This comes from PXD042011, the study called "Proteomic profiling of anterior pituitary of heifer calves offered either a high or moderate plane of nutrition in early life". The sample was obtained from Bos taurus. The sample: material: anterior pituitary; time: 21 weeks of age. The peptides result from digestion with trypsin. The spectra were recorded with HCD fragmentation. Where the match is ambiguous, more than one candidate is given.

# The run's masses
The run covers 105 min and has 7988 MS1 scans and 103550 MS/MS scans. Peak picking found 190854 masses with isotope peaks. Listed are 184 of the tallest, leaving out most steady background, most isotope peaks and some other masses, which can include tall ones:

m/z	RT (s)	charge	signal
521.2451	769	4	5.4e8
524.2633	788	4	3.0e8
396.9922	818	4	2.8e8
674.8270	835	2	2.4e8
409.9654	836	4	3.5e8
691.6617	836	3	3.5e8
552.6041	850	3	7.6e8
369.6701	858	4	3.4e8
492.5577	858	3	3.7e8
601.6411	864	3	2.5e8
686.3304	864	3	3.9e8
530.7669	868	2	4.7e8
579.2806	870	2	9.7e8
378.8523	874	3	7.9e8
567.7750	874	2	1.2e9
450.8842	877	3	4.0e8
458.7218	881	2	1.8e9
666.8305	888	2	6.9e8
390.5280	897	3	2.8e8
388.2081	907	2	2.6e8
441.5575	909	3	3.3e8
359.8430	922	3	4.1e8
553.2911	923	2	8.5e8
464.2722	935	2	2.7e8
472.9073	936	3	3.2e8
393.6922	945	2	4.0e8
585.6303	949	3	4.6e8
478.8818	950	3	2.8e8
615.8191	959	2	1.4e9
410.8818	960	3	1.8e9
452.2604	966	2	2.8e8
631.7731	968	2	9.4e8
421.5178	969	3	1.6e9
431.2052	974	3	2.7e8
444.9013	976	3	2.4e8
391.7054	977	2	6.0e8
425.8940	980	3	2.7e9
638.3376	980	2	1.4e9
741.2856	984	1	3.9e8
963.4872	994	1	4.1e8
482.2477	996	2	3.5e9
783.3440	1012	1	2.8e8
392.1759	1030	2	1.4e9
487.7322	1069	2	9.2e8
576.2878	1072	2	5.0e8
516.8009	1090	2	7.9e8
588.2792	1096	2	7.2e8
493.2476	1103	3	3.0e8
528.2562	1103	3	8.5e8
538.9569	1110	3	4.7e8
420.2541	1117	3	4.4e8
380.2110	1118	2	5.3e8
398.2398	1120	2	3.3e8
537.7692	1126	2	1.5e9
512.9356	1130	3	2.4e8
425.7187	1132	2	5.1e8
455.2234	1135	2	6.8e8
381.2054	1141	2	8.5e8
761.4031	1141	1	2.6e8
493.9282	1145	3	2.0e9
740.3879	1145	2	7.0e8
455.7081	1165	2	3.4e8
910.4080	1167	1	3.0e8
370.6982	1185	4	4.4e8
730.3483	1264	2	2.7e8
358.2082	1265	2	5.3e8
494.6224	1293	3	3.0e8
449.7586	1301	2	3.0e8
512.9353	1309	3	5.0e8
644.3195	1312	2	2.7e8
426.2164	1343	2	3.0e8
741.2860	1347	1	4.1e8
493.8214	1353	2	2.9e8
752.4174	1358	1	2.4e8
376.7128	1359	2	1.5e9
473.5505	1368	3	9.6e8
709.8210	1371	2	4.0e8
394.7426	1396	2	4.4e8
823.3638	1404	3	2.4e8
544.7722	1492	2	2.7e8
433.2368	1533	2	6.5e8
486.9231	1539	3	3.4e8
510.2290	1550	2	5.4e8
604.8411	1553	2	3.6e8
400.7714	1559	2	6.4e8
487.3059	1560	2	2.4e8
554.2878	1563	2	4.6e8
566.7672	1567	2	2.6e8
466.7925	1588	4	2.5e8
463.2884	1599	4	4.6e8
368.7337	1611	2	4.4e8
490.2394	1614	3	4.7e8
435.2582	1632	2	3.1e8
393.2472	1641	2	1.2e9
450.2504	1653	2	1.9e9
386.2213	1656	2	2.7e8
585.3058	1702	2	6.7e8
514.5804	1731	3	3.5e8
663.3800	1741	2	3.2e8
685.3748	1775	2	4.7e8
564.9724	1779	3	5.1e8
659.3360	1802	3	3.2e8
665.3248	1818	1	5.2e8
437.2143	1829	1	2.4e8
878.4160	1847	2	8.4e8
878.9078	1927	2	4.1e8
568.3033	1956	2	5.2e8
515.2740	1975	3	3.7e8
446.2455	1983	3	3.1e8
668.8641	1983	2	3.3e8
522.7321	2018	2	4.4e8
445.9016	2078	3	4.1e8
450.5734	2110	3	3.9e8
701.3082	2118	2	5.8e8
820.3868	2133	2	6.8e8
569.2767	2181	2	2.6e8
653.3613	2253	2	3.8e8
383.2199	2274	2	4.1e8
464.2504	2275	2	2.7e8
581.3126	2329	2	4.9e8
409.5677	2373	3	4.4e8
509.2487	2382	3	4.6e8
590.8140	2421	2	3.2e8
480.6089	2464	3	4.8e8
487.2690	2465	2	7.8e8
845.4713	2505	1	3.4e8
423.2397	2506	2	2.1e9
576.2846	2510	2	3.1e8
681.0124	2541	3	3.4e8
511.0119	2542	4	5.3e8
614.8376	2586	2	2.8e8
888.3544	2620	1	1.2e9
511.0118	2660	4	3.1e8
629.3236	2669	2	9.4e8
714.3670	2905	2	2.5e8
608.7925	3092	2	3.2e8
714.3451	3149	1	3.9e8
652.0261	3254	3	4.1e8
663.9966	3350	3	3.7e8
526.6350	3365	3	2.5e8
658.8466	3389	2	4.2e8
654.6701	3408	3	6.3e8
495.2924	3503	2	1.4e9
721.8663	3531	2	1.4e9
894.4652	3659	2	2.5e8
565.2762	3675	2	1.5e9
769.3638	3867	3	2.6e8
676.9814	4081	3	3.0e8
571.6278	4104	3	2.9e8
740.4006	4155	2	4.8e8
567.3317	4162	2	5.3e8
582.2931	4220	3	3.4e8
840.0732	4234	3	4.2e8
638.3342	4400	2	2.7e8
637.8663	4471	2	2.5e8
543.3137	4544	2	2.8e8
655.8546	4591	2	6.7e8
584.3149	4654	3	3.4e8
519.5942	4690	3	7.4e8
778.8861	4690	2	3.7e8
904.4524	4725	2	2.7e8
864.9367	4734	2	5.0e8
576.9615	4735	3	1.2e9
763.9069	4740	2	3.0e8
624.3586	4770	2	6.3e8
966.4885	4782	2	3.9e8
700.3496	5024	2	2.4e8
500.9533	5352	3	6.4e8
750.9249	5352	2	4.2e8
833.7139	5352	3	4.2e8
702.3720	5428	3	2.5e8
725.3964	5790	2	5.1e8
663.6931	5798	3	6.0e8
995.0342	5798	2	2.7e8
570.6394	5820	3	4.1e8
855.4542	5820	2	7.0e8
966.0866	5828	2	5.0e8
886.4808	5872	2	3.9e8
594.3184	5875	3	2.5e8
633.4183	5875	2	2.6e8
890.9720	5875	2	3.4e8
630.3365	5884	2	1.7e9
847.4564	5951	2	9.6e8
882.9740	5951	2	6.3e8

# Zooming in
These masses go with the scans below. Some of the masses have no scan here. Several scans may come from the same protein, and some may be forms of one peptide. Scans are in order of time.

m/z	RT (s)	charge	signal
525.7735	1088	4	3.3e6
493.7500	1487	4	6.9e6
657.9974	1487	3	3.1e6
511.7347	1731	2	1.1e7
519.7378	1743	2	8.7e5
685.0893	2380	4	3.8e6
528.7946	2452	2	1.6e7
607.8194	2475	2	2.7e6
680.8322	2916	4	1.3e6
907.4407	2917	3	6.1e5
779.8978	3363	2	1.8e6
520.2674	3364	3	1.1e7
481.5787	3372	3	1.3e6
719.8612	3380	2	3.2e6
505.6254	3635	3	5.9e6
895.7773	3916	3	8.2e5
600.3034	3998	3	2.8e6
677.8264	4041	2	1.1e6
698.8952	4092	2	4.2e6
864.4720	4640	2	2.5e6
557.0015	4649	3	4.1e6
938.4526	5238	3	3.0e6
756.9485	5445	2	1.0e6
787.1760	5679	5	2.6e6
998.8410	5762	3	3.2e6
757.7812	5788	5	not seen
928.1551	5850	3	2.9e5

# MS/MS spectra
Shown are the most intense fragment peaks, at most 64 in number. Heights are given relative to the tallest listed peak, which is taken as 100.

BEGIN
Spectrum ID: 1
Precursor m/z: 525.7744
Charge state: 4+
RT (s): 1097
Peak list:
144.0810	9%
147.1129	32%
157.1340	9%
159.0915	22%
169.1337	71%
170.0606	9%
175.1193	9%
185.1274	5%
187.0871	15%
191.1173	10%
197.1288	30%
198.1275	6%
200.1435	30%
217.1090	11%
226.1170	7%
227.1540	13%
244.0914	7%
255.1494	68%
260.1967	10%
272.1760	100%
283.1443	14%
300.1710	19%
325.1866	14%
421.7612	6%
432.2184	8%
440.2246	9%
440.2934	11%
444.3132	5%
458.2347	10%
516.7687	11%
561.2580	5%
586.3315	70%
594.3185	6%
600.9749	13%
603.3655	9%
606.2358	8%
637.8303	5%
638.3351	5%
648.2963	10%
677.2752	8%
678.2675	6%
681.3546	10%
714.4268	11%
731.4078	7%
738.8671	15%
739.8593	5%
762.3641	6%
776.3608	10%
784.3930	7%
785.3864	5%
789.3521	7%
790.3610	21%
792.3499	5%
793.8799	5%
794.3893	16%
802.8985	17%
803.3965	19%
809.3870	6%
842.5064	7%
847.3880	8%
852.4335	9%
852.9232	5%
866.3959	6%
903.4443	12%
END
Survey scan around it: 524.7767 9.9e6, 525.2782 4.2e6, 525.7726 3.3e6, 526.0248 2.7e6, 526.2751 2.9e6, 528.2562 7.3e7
Suggested sequence: WLPVQDSSTEDKKPGERK
Est. probability: 99%
Peak identities: 147.1129 y1, 159.0915 imm W, 272.1760 a2, 300.1710 b2, 325.1866 PVQ internal, 421.7612 y7^2, 440.2246 PGER internal, 586.3315 y5, 594.3185 y10^2, 600.9749 y16^3, 681.3546 y12^2, 714.4268 y6, 738.8671 y13^2, 794.3893 y14-NH3^2, 802.8985 y14^2, 803.3965 y14^2 iso1, 809.3870 b7-NH3, 852.4335 y15^2

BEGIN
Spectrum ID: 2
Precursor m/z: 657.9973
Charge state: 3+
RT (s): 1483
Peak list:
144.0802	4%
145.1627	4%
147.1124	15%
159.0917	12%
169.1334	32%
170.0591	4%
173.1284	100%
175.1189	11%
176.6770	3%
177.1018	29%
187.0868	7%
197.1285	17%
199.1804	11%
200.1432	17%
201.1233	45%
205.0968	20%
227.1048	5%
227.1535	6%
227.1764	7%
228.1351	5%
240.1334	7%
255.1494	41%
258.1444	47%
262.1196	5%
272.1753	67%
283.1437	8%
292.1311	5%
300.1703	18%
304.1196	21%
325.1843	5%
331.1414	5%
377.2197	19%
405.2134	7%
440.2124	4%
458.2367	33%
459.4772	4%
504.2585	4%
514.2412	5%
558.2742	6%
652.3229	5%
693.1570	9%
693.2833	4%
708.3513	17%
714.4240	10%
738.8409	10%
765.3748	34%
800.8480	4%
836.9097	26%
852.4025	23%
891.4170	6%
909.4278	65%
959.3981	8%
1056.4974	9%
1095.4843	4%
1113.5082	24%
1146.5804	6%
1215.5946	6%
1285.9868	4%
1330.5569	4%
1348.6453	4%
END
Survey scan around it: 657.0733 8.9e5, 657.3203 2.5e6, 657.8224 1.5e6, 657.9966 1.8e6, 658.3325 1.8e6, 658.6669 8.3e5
Compared with scan 1, the neutral mass is about 128.10 Da lighter. Shared peaks include scan 1's b2. Shifted by that mass, divided by the ion's charge: scan 1's y5 to 458.2367 (y4 here), y14^2 to 738.8409 (y13^2 here), y16^3 to 558.2742 (y15^3 here).
Suggested sequence: WLPVQDSSTEDKKPGER
Est. probability: 90%
Peak identities: 159.0917 imm W, 175.1189 y1, 272.1753 a2, 300.1703 b2, 325.1843 PVQ internal, 440.2124 PVQD internal, 458.2367 y4, 558.2742 y15^3, 652.3229 precursor-NH3^3, 714.4240 y6, 738.8409 y13^2, 836.9097 y15^2, 1146.5804 y10, 1215.5946 y11-H2O, 1348.6453 y12

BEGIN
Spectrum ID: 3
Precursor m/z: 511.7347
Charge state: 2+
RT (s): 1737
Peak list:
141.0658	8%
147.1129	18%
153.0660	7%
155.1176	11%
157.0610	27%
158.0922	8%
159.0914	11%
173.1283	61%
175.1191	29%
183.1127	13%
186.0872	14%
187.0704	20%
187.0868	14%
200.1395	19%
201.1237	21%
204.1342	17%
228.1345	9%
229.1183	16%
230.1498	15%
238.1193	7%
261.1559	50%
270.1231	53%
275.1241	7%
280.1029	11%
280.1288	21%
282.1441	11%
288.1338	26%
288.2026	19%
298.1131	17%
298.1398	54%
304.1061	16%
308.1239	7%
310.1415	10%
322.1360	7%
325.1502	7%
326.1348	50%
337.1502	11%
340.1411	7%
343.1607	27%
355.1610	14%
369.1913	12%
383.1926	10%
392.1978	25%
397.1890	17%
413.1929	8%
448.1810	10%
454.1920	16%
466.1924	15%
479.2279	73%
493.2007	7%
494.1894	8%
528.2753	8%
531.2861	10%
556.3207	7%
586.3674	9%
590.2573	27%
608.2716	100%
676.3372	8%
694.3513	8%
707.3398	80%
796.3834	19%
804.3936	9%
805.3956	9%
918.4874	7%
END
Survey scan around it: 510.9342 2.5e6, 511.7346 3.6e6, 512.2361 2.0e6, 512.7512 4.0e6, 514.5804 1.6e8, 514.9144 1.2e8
Suggested sequence: EWVESMGGK
Est. probability: 99%
Peak identities: 147.1129 y1, 159.0914 imm W, 204.1342 y2, 261.1559 y3, 288.1338 a2, 392.1978 y4, 397.1890 b3-H2O, 479.2279 y5, 590.2573 y6-H2O, 608.2716 y6, 707.3398 y7

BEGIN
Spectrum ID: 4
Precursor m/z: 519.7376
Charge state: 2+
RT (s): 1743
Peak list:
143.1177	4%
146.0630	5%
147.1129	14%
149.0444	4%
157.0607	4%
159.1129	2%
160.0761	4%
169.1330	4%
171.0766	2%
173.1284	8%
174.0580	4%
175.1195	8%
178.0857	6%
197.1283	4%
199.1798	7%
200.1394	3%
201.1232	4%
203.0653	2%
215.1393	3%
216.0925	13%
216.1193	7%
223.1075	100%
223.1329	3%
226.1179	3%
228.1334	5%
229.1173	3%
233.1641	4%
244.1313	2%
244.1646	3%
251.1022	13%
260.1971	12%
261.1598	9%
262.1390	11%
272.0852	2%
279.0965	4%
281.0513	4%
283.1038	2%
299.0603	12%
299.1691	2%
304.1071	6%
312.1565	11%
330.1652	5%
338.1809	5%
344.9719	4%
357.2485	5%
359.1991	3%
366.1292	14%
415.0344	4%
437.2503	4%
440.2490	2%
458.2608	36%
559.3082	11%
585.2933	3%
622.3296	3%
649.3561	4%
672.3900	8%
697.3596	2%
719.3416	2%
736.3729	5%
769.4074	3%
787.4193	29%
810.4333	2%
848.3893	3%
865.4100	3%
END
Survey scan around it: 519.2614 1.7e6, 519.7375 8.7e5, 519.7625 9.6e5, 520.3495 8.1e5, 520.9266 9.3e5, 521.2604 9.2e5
Suggested sequence: (+42.01)-MENGQVYR
Est. probability: 90%
Peak identities: 146.0630 a1, 174.0580 b1, 175.1195 y1, 338.1809 y2, 437.2503 y3, 622.3296 y5, 719.3416 y6-NH3, 736.3729 y6, 848.3893 y7-NH3, 865.4100 y7

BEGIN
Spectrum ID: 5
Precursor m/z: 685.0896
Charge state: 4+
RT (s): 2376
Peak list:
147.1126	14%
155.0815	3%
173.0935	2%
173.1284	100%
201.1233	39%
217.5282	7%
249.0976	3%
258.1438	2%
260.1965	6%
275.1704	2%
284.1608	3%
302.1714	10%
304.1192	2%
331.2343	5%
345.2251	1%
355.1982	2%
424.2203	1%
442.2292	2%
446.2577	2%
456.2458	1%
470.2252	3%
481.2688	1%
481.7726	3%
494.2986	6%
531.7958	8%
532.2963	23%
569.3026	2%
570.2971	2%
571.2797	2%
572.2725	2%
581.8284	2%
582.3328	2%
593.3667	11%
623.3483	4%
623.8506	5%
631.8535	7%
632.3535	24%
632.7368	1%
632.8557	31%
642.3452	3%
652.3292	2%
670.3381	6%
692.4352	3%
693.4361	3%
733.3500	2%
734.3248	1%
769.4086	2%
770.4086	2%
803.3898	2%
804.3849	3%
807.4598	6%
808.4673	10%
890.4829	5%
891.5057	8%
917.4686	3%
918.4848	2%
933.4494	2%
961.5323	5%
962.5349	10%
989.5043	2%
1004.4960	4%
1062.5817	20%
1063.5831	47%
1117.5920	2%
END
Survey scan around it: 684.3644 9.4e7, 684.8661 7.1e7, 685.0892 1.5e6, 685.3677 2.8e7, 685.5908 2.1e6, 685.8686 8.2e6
Suggested sequence: QHDQLEAQKLEYHQVVQQMEQK
Est. probability: 60%
Peak identities: 147.1126 y1, 249.0976 b2-NH3, 258.1438 y2-NH3, 275.1704 y2, 652.3292 b11-NH3^2, 733.3500 b12-H2O^2, 734.3248 b6-NH3, 989.5043 y8

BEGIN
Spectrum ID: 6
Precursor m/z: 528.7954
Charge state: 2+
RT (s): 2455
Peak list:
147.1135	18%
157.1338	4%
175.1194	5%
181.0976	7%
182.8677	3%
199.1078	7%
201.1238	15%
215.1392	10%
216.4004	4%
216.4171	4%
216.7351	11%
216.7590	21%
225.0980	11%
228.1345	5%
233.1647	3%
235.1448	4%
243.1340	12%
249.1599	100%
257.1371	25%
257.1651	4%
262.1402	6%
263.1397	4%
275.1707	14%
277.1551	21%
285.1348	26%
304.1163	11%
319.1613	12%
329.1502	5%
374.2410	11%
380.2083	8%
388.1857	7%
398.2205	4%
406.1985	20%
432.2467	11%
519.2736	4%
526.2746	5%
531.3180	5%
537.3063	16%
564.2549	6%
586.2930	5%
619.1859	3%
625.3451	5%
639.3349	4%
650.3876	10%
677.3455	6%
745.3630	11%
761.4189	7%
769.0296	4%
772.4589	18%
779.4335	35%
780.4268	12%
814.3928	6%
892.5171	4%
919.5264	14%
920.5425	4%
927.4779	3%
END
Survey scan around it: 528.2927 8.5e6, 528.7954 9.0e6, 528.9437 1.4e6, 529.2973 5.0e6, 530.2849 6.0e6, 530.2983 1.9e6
Suggested sequence: HFLQVLGDK
Est. probability: 99%
Peak identities: 147.1135 y1, 257.1371 a2, 262.1402 y2, 285.1348 b2, 319.1613 y3, 380.2083 b3-H2O, 398.2205 b3, 432.2467 y4, 526.2746 b4, 531.3180 y5, 625.3451 b5, 772.4589 y7, 919.5264 y8

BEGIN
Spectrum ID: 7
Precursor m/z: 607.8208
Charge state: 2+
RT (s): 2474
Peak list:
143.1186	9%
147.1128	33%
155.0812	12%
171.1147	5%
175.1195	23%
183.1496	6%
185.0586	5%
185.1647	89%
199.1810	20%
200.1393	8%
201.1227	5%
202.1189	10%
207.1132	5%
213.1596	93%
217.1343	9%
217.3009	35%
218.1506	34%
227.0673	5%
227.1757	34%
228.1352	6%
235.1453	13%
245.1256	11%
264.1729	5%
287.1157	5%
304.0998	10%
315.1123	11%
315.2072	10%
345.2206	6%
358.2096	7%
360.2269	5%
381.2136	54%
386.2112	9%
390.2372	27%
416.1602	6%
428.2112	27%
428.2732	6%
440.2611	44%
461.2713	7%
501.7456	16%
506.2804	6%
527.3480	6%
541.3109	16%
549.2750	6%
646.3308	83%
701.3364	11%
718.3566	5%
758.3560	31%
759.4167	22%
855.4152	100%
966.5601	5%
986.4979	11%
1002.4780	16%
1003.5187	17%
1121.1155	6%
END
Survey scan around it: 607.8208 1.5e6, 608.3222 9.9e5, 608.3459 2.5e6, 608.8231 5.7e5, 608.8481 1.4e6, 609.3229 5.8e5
Suggested sequence: VLFPGC(+57.02)TPPAR
Est. probability: 99%
Peak identities: 155.0812 PG internal, 175.1195 y1, 185.1647 a2, 213.1596 b2, 315.1123 PGC(+57.02) internal, 358.2096 LFP internal, 360.2269 b3, 416.1602 PGC(+57.02)T internal, 428.2112 y8^2, 440.2611 y4, 501.7456 y9^2, 541.3109 y5, 549.2750 y10-H2O^2, 701.3364 y6, 758.3560 y7, 855.4152 y8, 1002.4780 y9

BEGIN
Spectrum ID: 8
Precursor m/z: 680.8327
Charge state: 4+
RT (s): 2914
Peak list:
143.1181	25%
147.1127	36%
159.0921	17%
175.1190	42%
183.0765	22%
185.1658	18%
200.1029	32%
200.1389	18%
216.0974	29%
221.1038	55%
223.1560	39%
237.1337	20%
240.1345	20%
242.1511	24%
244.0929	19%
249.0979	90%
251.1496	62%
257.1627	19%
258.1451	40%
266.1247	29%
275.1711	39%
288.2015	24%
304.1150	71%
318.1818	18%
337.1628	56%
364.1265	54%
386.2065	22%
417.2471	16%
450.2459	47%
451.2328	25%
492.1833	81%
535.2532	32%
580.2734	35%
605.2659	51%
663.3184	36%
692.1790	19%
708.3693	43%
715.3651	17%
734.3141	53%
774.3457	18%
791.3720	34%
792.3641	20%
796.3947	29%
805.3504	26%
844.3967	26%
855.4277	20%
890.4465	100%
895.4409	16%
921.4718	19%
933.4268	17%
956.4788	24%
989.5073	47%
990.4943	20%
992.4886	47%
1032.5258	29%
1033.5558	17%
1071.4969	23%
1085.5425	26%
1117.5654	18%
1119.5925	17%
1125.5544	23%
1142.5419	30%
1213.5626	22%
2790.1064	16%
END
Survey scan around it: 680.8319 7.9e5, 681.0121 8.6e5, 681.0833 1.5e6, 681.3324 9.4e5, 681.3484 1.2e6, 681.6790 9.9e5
Suggested sequence: (-17.03)-QHDQLEAQKLEYHQVVQQMEQK
Est. probability: 99%
Peak identities: 147.1127 y1, 216.0974 DQ-CO internal, 221.1038 a2, 242.1511 QL internal, 244.0929 DQ internal, 249.0979 b2, 257.1627 y2-H2O, 258.1451 y2-NH3, 266.1247 HQ internal, 275.1711 y2, 364.1265 b3, 386.2065 y3-H2O, 492.1833 b4, 535.2532 y4, 605.2659 b5, 663.3184 y5, 734.3141 b6, 774.3457 y6-NH3, 791.3720 y6, 805.3504 b7, 890.4465 y7, 956.4788 b16-H2O^2, 989.5073 y8, 1117.5654 y9
Probably mixed in: AQHLHQLAADTFKEFER, 3+, precursor 681.01. Ions: 175.1190 y1, 200.1029 b2, 337.1628 b3, 450.2459 b4, 451.2328 y3, 580.2734 y4, 708.3693 y5, 715.3651 b6, 1085.5425 b10, 1142.5419 y9

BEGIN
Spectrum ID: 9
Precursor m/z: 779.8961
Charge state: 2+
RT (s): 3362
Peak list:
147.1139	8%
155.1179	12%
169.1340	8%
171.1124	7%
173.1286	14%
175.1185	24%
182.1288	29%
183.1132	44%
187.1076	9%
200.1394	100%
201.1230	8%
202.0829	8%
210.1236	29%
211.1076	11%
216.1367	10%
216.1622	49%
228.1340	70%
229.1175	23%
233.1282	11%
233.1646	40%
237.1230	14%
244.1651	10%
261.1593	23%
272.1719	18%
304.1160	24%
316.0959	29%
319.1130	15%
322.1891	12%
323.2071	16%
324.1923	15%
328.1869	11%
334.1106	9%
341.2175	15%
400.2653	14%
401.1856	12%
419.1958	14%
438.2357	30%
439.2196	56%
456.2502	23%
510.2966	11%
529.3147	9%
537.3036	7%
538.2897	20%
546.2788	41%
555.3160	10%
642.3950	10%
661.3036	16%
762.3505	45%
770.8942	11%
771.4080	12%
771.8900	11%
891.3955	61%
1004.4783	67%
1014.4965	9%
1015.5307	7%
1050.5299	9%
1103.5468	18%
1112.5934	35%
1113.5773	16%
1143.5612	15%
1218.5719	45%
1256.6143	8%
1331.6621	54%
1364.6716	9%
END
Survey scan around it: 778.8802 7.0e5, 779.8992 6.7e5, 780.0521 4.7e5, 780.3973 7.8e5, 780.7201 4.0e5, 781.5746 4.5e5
Suggested sequence: QVIDVLETDSHFR
Est. probability: 99%
Peak identities: 175.1185 y1, 200.1394 a2, 201.1230 ID-CO internal, 210.1236 b2-H2O, 211.1076 b2-NH3, 228.1340 b2, 229.1175 ID internal, 304.1160 TDS internal, 322.1891 y2, 323.2071 b3-H2O, 324.1923 b3-NH3, 328.1869 VID internal, 341.2175 b3, 438.2357 b4-H2O, 439.2196 b4-NH3, 537.3036 b5-H2O, 538.2897 b5-NH3, 546.2788 y4, 555.3160 b5, 661.3036 y5, 762.3505 y6, 770.8942 precursor-H2O^2, 891.3955 y7, 1004.4783 y8, 1103.5468 y9, 1218.5719 y10, 1331.6621 y11

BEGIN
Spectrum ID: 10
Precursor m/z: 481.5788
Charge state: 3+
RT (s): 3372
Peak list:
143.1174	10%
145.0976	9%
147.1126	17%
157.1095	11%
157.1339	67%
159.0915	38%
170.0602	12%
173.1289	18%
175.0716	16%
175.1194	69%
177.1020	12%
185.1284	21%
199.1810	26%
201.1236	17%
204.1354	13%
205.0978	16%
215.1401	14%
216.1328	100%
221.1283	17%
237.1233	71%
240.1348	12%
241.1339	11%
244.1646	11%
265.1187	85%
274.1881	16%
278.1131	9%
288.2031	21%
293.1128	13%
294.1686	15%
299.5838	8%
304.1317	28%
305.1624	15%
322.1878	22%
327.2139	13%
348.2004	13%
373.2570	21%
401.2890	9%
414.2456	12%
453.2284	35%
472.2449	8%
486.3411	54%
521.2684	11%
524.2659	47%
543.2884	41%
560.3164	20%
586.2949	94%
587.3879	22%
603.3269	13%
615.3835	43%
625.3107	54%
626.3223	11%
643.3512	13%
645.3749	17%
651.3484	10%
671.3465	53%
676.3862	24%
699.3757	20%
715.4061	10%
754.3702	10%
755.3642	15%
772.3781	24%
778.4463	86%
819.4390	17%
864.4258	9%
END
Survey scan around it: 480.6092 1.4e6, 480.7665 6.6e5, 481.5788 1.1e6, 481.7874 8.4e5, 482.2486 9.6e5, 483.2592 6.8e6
Suggested sequence: (+57.02)-RISEQFTAMFR
Est. probability: 70%
Peak identities: 157.1095 y1-H2O, 175.1194 y1, 304.1317 TAM internal, 305.1624 y2-NH3, 322.1878 y2, 327.2139 b2, 414.2456 b3, 453.2284 y3, 524.2659 y4, 543.2884 b4, 625.3107 y5, 643.3512 a5, 671.3465 b5, 754.3702 y6-H2O, 772.3781 y6

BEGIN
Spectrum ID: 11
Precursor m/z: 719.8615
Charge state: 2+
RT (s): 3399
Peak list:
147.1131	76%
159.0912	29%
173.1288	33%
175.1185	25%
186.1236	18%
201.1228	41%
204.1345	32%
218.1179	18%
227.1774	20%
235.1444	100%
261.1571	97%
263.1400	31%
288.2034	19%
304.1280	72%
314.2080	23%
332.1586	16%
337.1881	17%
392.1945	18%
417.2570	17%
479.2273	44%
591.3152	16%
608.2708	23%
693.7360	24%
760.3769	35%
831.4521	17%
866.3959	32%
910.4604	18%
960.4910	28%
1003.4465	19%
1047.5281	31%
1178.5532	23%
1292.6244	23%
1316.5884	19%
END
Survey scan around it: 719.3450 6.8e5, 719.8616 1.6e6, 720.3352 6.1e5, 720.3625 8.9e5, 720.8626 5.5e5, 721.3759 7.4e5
Against scan 3, this peptide measures about 416.25 Da heavier. Recurring here: that scan's y1, y2, y4, y5 and y6.
Suggested sequence: FLREWVESMGGK
Est. probability: 99%
Peak identities: 147.1131 y1, 159.0912 imm W, 186.1236 y2-H2O, 204.1345 y2, 261.1571 b2, 392.1945 y4, 417.2570 b3, 479.2273 y5, 608.2708 y6, 831.4521 b6, 960.4910 b7, 1047.5281 b8, 1178.5532 b9, 1292.6244 b11

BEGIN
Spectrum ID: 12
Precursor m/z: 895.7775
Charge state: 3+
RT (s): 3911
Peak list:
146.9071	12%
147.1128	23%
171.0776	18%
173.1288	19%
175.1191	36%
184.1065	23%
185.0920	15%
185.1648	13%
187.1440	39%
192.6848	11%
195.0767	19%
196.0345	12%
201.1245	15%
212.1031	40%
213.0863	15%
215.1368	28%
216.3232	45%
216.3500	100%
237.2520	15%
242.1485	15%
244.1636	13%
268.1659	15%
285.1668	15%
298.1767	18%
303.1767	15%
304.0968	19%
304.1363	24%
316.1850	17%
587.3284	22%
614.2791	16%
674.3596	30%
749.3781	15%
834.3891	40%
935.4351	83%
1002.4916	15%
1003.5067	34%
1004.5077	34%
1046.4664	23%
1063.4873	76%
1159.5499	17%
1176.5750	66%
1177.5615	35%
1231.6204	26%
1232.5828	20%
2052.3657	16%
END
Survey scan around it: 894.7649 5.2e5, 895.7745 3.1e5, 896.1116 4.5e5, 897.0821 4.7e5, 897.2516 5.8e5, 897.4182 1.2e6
Suggested sequence: NPGGSGPPLRDFNSIIQTC(+57.02)SGNIQR
Est. probability: 90%
Peak identities: 173.1288 SI-CO internal, 175.1191 y1, 184.1065 a2, 195.0767 b2-NH3, 201.1245 SI internal, 212.1031 b2, 242.1485 IQ internal, 285.1668 y2-H2O, 303.1767 y2, 587.3284 y5, 674.3596 y6, 834.3891 y7, 935.4351 y8, 1046.4664 y9-NH3, 1063.4873 y9, 1159.5499 y10-NH3, 1176.5750 y10, 1177.5615 b12-H2O

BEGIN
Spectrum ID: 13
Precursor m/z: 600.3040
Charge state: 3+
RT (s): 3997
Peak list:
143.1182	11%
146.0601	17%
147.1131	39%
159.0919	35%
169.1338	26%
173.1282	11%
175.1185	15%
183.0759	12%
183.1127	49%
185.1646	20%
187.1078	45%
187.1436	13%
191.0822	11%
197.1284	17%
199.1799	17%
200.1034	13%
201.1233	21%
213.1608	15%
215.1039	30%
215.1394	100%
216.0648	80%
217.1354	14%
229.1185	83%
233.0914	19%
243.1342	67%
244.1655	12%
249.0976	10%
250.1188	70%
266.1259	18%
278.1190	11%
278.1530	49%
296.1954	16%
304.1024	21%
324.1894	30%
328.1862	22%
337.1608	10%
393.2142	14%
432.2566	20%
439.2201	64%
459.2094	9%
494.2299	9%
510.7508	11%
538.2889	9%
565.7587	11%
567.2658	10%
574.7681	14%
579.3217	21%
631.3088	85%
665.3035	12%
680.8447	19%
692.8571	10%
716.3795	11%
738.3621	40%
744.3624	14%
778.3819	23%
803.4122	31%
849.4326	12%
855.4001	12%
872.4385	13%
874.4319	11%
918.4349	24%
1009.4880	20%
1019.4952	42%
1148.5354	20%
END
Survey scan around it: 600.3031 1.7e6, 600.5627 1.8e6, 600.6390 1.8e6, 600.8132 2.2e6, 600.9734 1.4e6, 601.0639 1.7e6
Suggested sequence: (-17.03)-QVIDVLETDSHFREK
Est. probability: 99%
Peak identities: 147.1131 y1, 183.1127 a2, 296.1954 a3, 324.1894 b3, 328.1862 VID internal, 432.2566 y3, 439.2201 b4, 459.2094 LETD internal, 538.2889 b5, 565.7587 y9-H2O^2, 574.7681 y9^2, 579.3217 y4, 631.3088 y10^2, 680.8447 y11^2, 716.3795 y5, 738.3621 y12^2, 803.4122 y6, 918.4349 y7, 1019.4952 y8, 1148.5354 y9

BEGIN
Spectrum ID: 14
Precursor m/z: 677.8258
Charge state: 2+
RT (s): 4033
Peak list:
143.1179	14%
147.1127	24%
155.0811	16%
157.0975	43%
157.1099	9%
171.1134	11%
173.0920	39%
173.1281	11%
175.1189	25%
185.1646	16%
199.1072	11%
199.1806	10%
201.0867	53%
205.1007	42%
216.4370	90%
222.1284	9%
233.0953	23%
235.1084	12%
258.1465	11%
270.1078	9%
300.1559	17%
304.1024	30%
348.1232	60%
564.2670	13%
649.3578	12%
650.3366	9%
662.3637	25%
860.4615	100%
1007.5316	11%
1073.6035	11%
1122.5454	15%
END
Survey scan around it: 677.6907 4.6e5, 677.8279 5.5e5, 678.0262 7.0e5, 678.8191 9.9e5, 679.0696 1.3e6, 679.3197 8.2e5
Suggested sequence: TMDFPTPATAFR
Est. probability: 90%
Peak identities: 157.1099 y1-H2O, 175.1189 y1, 205.1007 a2, 233.0953 b2, 348.1232 b3, 662.3637 y6, 860.4615 y8, 1007.5316 y9

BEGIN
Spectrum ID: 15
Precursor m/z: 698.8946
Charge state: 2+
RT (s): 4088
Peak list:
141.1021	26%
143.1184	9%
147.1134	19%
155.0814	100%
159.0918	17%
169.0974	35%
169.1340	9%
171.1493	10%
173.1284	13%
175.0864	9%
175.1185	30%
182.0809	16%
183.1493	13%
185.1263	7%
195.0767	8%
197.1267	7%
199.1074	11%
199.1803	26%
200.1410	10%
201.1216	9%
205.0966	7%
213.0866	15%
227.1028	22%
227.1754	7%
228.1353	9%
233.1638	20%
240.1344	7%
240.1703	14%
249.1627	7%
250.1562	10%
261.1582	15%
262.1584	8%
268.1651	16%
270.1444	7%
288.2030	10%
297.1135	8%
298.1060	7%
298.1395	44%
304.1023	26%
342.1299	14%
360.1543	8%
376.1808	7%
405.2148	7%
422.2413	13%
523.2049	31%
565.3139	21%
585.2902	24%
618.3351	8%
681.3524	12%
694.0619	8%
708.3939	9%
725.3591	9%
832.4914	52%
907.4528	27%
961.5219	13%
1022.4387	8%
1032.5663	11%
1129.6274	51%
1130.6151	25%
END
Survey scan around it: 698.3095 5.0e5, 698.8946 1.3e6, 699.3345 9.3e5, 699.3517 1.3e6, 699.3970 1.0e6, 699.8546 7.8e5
Suggested sequence: GPLPAEPTVLFQK
Est. probability: 99%
Peak identities: 147.1134 y1, 155.0814 b2, 240.1703 a3, 250.1562 b3-H2O, 268.1651 b3, 298.1395 PAE internal, 405.2148 y3-NH3, 422.2413 y3, 565.3139 y10^2, 832.4914 y7, 961.5219 y8, 1032.5663 y9, 1129.6274 y10

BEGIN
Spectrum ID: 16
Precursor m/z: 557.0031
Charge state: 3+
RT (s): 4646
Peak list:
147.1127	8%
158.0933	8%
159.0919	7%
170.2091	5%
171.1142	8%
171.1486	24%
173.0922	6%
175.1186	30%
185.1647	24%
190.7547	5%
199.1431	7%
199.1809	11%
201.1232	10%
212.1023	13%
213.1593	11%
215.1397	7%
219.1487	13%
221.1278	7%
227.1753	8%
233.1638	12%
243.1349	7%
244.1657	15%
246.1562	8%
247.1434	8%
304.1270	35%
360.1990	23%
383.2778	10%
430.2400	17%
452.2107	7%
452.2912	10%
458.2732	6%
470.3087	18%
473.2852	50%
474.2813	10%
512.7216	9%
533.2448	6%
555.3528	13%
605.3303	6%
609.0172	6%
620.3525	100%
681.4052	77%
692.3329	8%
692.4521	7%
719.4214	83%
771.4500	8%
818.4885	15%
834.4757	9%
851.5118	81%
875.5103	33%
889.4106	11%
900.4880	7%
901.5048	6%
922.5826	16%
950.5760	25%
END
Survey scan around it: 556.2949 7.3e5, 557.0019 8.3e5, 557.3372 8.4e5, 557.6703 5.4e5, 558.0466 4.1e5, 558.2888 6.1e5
Suggested sequence: RLISPNLGVVFLNAR
Est. probability: 99%
Peak identities: 158.0933 y1-NH3, 171.1142 LG internal, 171.1486 VV-CO internal, 175.1186 y1, 199.1431 VV internal, 199.1809 LI-CO internal, 201.1232 IS internal, 212.1023 PN internal, 219.1487 VF-CO internal, 227.1753 LI internal, 246.1562 y2, 247.1434 VF internal, 360.1990 y3, 383.2778 b3, 470.3087 b4, 473.2852 y4, 620.3525 y5, 681.4052 b6, 719.4214 y6, 818.4885 y7, 834.4757 b8-NH3, 851.5118 b8, 875.5103 y8, 922.5826 a9, 950.5760 b9

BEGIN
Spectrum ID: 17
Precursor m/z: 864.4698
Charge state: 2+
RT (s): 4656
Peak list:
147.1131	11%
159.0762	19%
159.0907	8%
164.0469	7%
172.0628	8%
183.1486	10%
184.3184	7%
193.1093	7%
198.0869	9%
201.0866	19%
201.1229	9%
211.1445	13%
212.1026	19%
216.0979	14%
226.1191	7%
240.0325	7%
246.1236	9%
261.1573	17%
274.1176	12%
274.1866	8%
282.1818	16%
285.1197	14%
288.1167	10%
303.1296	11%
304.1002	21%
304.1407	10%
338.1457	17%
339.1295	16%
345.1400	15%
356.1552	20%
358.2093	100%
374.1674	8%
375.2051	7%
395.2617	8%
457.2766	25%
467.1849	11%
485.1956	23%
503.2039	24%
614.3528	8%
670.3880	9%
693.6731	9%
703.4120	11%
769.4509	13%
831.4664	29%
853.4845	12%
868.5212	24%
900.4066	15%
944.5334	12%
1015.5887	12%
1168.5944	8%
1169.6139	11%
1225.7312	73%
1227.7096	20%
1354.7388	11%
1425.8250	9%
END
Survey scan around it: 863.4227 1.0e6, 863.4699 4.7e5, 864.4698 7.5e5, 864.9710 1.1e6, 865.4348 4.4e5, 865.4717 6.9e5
Suggested sequence: SAGSAEPLALGAFVVPNK
Est. probability: 99%
Peak identities: 147.1131 y1, 159.0762 b2, 183.1486 PL-CO internal, 198.0869 b3-H2O, 201.0866 AE internal, 211.1445 PL internal, 212.1026 PN internal, 216.0979 b3, 261.1573 y2, 282.1818 PLA internal, 285.1197 b4-H2O, 288.1167 SAE internal, 303.1296 b4, 345.1400 GSAE internal, 356.1552 b5-H2O, 358.2093 y3, 374.1674 b5, 375.2051 GAFV internal, 457.2766 y4, 485.1956 b6-H2O, 503.2039 b6, 703.4120 y6, 831.4664 y8, 1015.5887 y10, 1225.7312 y12, 1425.8250 y14

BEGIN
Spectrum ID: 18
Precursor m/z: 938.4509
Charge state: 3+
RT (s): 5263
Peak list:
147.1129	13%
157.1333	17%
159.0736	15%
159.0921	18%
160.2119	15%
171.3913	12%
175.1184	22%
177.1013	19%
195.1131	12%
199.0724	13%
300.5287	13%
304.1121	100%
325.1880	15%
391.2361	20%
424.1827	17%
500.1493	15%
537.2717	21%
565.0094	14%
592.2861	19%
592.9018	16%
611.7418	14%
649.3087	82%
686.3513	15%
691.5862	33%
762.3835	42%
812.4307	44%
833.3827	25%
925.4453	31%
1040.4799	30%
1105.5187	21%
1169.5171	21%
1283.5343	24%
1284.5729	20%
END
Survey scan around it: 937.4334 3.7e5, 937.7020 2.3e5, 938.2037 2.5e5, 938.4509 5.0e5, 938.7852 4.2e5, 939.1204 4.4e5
Suggested sequence: FKPDPNIPPAFSAFNEDYIGSGWSR with an M+1 precursor
Est. probability: 90%
Peak identities: 159.0921 imm W, 175.1184 y1, 195.1131 PP internal, 325.1880 PNI internal, 424.1827 PDPN internal, 592.2861 y5, 649.3087 y6, 762.3835 y7, 812.4307 b7, 925.4453 y8, 1040.4799 y9, 1105.5187 y20-H2O^2, 1169.5171 y10

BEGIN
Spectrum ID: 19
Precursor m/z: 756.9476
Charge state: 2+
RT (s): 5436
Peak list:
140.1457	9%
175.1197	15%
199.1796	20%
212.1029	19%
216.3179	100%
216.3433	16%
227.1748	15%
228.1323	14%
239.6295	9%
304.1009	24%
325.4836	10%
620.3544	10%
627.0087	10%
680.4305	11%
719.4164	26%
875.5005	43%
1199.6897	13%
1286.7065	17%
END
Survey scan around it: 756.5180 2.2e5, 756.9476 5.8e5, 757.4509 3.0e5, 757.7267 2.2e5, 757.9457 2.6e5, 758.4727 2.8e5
Compared with scan 16, this peptide measures about 156.11 Da lighter. Shared peaks include that scan's y1, y5, y6 and y8. Moved by the same mass: scan 16's b3 to 227.1748 (b2 here).
Suggested sequence: LISPNLGVVFLNAR
Est. probability: 90%
Peak identities: 175.1197 y1, 199.1796 a2, 212.1029 PN internal, 227.1748 b2, 228.1323 NL internal, 620.3544 y5, 719.4164 y6, 875.5005 y8, 1199.6897 y11, 1286.7065 y12

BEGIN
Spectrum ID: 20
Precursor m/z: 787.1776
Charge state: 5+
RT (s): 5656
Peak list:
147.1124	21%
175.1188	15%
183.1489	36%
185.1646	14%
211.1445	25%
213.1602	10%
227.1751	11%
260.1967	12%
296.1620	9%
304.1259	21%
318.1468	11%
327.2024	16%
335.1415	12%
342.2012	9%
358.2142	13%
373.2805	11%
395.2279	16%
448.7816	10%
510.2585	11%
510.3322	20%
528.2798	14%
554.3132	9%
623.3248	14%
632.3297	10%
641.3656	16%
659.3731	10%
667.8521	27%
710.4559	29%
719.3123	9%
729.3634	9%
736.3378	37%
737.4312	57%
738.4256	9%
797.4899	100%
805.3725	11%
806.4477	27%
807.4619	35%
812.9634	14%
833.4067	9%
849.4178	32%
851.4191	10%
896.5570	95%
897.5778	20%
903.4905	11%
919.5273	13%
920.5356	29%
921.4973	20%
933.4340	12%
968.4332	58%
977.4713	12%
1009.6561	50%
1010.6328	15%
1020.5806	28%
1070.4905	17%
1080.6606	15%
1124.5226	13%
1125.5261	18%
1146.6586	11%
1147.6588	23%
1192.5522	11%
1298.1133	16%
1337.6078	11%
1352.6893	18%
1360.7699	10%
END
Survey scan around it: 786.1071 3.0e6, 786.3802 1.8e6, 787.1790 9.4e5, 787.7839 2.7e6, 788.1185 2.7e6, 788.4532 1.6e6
Suggested sequence: AHNQDLGLAGSC(+57.02)LPIFSTLPFAYC(+57.02)NIHQVC(+57.02)HYAR with an M+1 precursor
Est. probability: 90%
Peak identities: 175.1188 y1, 719.3123 b7-NH3, 736.3378 b7, 805.3725 y6, 849.4178 b8, 933.4340 y7, 968.4332 y15^2, 977.4713 b10, 1070.4905 y8, 1192.5522 y19^2, 1337.6078 b13

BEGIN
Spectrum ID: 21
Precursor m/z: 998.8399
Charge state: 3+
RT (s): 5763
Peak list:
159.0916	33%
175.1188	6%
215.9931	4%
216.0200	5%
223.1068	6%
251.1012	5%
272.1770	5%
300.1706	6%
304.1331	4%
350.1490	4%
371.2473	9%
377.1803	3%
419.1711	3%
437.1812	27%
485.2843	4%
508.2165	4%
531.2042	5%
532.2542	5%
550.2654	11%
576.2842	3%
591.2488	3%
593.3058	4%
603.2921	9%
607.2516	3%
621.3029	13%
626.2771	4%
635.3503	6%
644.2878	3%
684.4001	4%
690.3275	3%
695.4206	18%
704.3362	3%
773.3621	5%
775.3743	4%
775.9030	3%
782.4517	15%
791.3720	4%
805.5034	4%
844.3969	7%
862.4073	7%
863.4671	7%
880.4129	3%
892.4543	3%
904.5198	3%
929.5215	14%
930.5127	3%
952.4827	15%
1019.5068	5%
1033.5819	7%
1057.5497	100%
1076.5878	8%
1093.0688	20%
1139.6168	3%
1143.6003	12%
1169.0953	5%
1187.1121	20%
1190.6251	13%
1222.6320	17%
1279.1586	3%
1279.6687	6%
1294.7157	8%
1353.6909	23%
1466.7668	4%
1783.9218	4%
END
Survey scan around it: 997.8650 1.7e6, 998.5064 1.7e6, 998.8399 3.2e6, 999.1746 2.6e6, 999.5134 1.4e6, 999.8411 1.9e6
Suggested sequence: SYWLASTAPLPMTPLSEDEIRPYISR with an M+1 precursor
Est. probability: 90%
Peak identities: 159.0916 imm W, 175.1188 y1, 223.1068 a2, 251.1012 b2, 272.1770 WL-CO internal, 300.1706 WL internal, 350.1490 YW internal, 419.1711 b3-H2O, 437.1812 b3, 532.2542 b4-H2O, 550.2654 b4, 593.3058 a5, 603.2921 b5-H2O, 621.3029 b5, 635.3503 y5, 690.3275 b6-H2O, 791.3720 b7-H2O, 862.4073 b8-H2O, 880.4129 b8, 952.4827 y16^2, 1033.5819 y8, 1057.5497 y18^2, 1093.0688 y19^2, 1143.6003 y20^2, 1187.1121 y21^2, 1222.6320 y22^2, 1279.1586 y23^2, 1279.6687 y23^2 iso1

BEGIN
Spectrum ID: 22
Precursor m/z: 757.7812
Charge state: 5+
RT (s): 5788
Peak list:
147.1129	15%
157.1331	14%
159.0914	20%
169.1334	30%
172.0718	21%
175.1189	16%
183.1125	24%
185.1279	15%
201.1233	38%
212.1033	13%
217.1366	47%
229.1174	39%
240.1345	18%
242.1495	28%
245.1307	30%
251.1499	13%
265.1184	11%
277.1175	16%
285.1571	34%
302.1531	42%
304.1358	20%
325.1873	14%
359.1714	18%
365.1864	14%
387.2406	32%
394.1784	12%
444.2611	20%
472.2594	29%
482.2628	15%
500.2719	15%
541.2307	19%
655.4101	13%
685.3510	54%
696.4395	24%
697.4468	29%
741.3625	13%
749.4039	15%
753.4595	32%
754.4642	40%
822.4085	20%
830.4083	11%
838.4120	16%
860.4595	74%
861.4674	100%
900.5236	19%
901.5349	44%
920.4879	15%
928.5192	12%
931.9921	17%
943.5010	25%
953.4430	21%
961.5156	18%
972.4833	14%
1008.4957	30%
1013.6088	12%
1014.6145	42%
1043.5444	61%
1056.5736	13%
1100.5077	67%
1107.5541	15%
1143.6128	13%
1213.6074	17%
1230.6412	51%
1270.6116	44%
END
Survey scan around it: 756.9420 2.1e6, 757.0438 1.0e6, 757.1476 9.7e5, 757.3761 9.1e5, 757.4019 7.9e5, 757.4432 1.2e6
Suggested sequence: LDMYVLHPPSAATTDHTLASVC(+57.02)ALLVWHPAGPSEK
Est. probability: 60%
Peak identities: 147.1129 y1, 159.0914 imm W, 201.1233 a2, 229.1174 b2, 685.3510 y7, 822.4085 y8, 1008.4957 y9, 1107.5541 y10, 1213.6074 b34^3
Probably mixed in: ALDTVLFGPPLLTR, 2+, precursor 756.94. Ions: 175.1189 y1, 185.1279 b2, 500.2719 b5, 696.4395 y6, 753.4595 y7, 900.5236 y8, 1013.6088 y9

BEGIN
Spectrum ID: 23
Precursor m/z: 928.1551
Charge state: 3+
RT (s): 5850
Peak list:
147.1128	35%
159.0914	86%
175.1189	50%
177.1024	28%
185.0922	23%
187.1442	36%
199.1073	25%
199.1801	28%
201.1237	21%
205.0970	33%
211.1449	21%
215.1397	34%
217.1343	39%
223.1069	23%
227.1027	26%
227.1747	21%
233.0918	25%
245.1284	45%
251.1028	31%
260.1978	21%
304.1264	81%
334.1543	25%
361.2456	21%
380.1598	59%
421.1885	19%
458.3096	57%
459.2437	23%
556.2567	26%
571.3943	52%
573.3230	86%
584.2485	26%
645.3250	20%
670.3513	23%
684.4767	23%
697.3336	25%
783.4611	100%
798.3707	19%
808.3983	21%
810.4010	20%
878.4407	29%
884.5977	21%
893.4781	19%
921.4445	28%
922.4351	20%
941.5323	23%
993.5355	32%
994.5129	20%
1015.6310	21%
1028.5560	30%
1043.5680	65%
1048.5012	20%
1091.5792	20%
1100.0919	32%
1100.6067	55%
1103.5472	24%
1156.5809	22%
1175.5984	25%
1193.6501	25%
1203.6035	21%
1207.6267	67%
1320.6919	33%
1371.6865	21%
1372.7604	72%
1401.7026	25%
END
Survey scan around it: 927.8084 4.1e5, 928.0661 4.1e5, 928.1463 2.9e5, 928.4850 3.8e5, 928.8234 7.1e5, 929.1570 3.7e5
Suggested sequence: YSFWLTTVRPDLQFSSAPLPDTLK
Est. probability: 90%
Peak identities: 147.1128 y1, 159.0914 imm W, 223.1069 a2, 233.0918 b2-H2O, 251.1028 b2, 260.1978 y2, 361.2456 y3, 380.1598 b3-H2O, 421.1885 SFW internal, 459.2437 y4-NH3, 556.2567 a4, 573.3230 y5, 584.2485 b4, 697.3336 b5, 783.4611 y7, 798.3707 b6, 941.5323 y9, 1028.5560 y10, 1043.5680 y19^2, 1091.5792 y20-NH3^2, 1100.0919 y20^2

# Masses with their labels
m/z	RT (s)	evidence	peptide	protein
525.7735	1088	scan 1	WLPVQDSSTEDKKPGERK	SPCS1
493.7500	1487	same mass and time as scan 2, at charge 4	WLPVQDSSTEDKKPGER	SPCS1
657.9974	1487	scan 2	WLPVQDSSTEDKKPGER	SPCS1
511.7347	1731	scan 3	EWVESMGGK	ST13
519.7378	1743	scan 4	(+42.01)-MENGQVYR	CMTM6
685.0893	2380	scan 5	QHDQLEAQKLEYHQVVQQMEQK (uncertain)	NUCB2, if the peptide is right
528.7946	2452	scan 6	HFLQVLGDK	MAP1S
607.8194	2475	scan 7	VLFPGC(+57.02)TPPAR	MAP1S
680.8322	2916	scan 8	(-17.03)-QHDQLEAQKLEYHQVVQQMEQK	NUCB2
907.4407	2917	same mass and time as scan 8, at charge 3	(-17.03)-QHDQLEAQKLEYHQVVQQMEQK	NUCB2
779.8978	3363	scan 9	QVIDVLETDSHFR	NUCB2
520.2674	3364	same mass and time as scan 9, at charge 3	QVIDVLETDSHFR	NUCB2
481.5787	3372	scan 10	(+57.02)-RISEQFTAMFR (uncertain)	TUBB5 (or a close relative), if the peptide is right
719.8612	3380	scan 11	FLREWVESMGGK	ST13
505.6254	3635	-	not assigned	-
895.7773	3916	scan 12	NPGGSGPPLRDFNSIIQTC(+57.02)SGNIQR	STX12
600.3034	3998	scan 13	(-17.03)-QVIDVLETDSHFREK	NUCB2
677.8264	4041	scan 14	TMDFPTPATAFR	NFU1
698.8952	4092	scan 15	GPLPAEPTVLFQK	MAP1S
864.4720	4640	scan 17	SAGSAEPLALGAFVVPNK	EXOG
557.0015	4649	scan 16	RLISPNLGVVFLNAR	MAP1S
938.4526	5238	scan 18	FKPDPNIPPAFSAFNEDYIGSGWSR with an M+1 precursor	EXOG
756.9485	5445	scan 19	LISPNLGVVFLNAR	MAP1S
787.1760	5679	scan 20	AHNQDLGLAGSC(+57.02)LPIFSTLPFAYC(+57.02)NIHQVC(+57.02)HYAR with an M+1 precursor	COL4A4
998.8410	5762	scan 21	SYWLASTAPLPMTPLSEDEIRPYISR with an M+1 precursor	COL4A4
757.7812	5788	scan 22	LDMYVLHPPSAATTDHTLASVC(+57.02)ALLVWHPAGPSEK (uncertain)	MAP1S, if the peptide is right
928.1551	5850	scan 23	YSFWLTTVRPDLQFSSAPLPDTLK	COL4A4

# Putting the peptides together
- Scans 1 and 2: 2 peptides of Signal peptidase complex subunit 1 (SPCS1, Q3T134). These scans cover residues 77-94 of its 102 residues.
- Scans 3 and 11: 2 peptides of Heat shock 70kD protein binding protein (ST13, A7E3S8). These scans cover residues 30-41 of its 369 residues.
- Scans 6, 7, 15, 16 and 19: 5 peptides of Microtubule-associated protein 1S (MAP1S, A6QQ70). These scans cover residues 140-148, 327-341, 374-386 and 430-440 of its 1066 residues. Scan 22 may belong here too.
- Scans 8, 9 and 13: 3 peptides of Nucleobindin 2 (NUCB2, F6Q8A8). These scans cover residues 74-88 and 392-413 of its 429 residues. Scan 5 may belong here too.
- Scans 17 and 18: 2 peptides of Nuclease EXOG, mitochondrial (EXOG, E1BAZ9). These scans cover residues 114-138 and 237-254 of its 368 residues.
- Scans 20, 21 and 23: 3 peptides of Collagen alpha-4(IV) chain (COL4A4, Q29442). These scans cover residues 265-298, 303-328 and 411-434 of its 453 residues.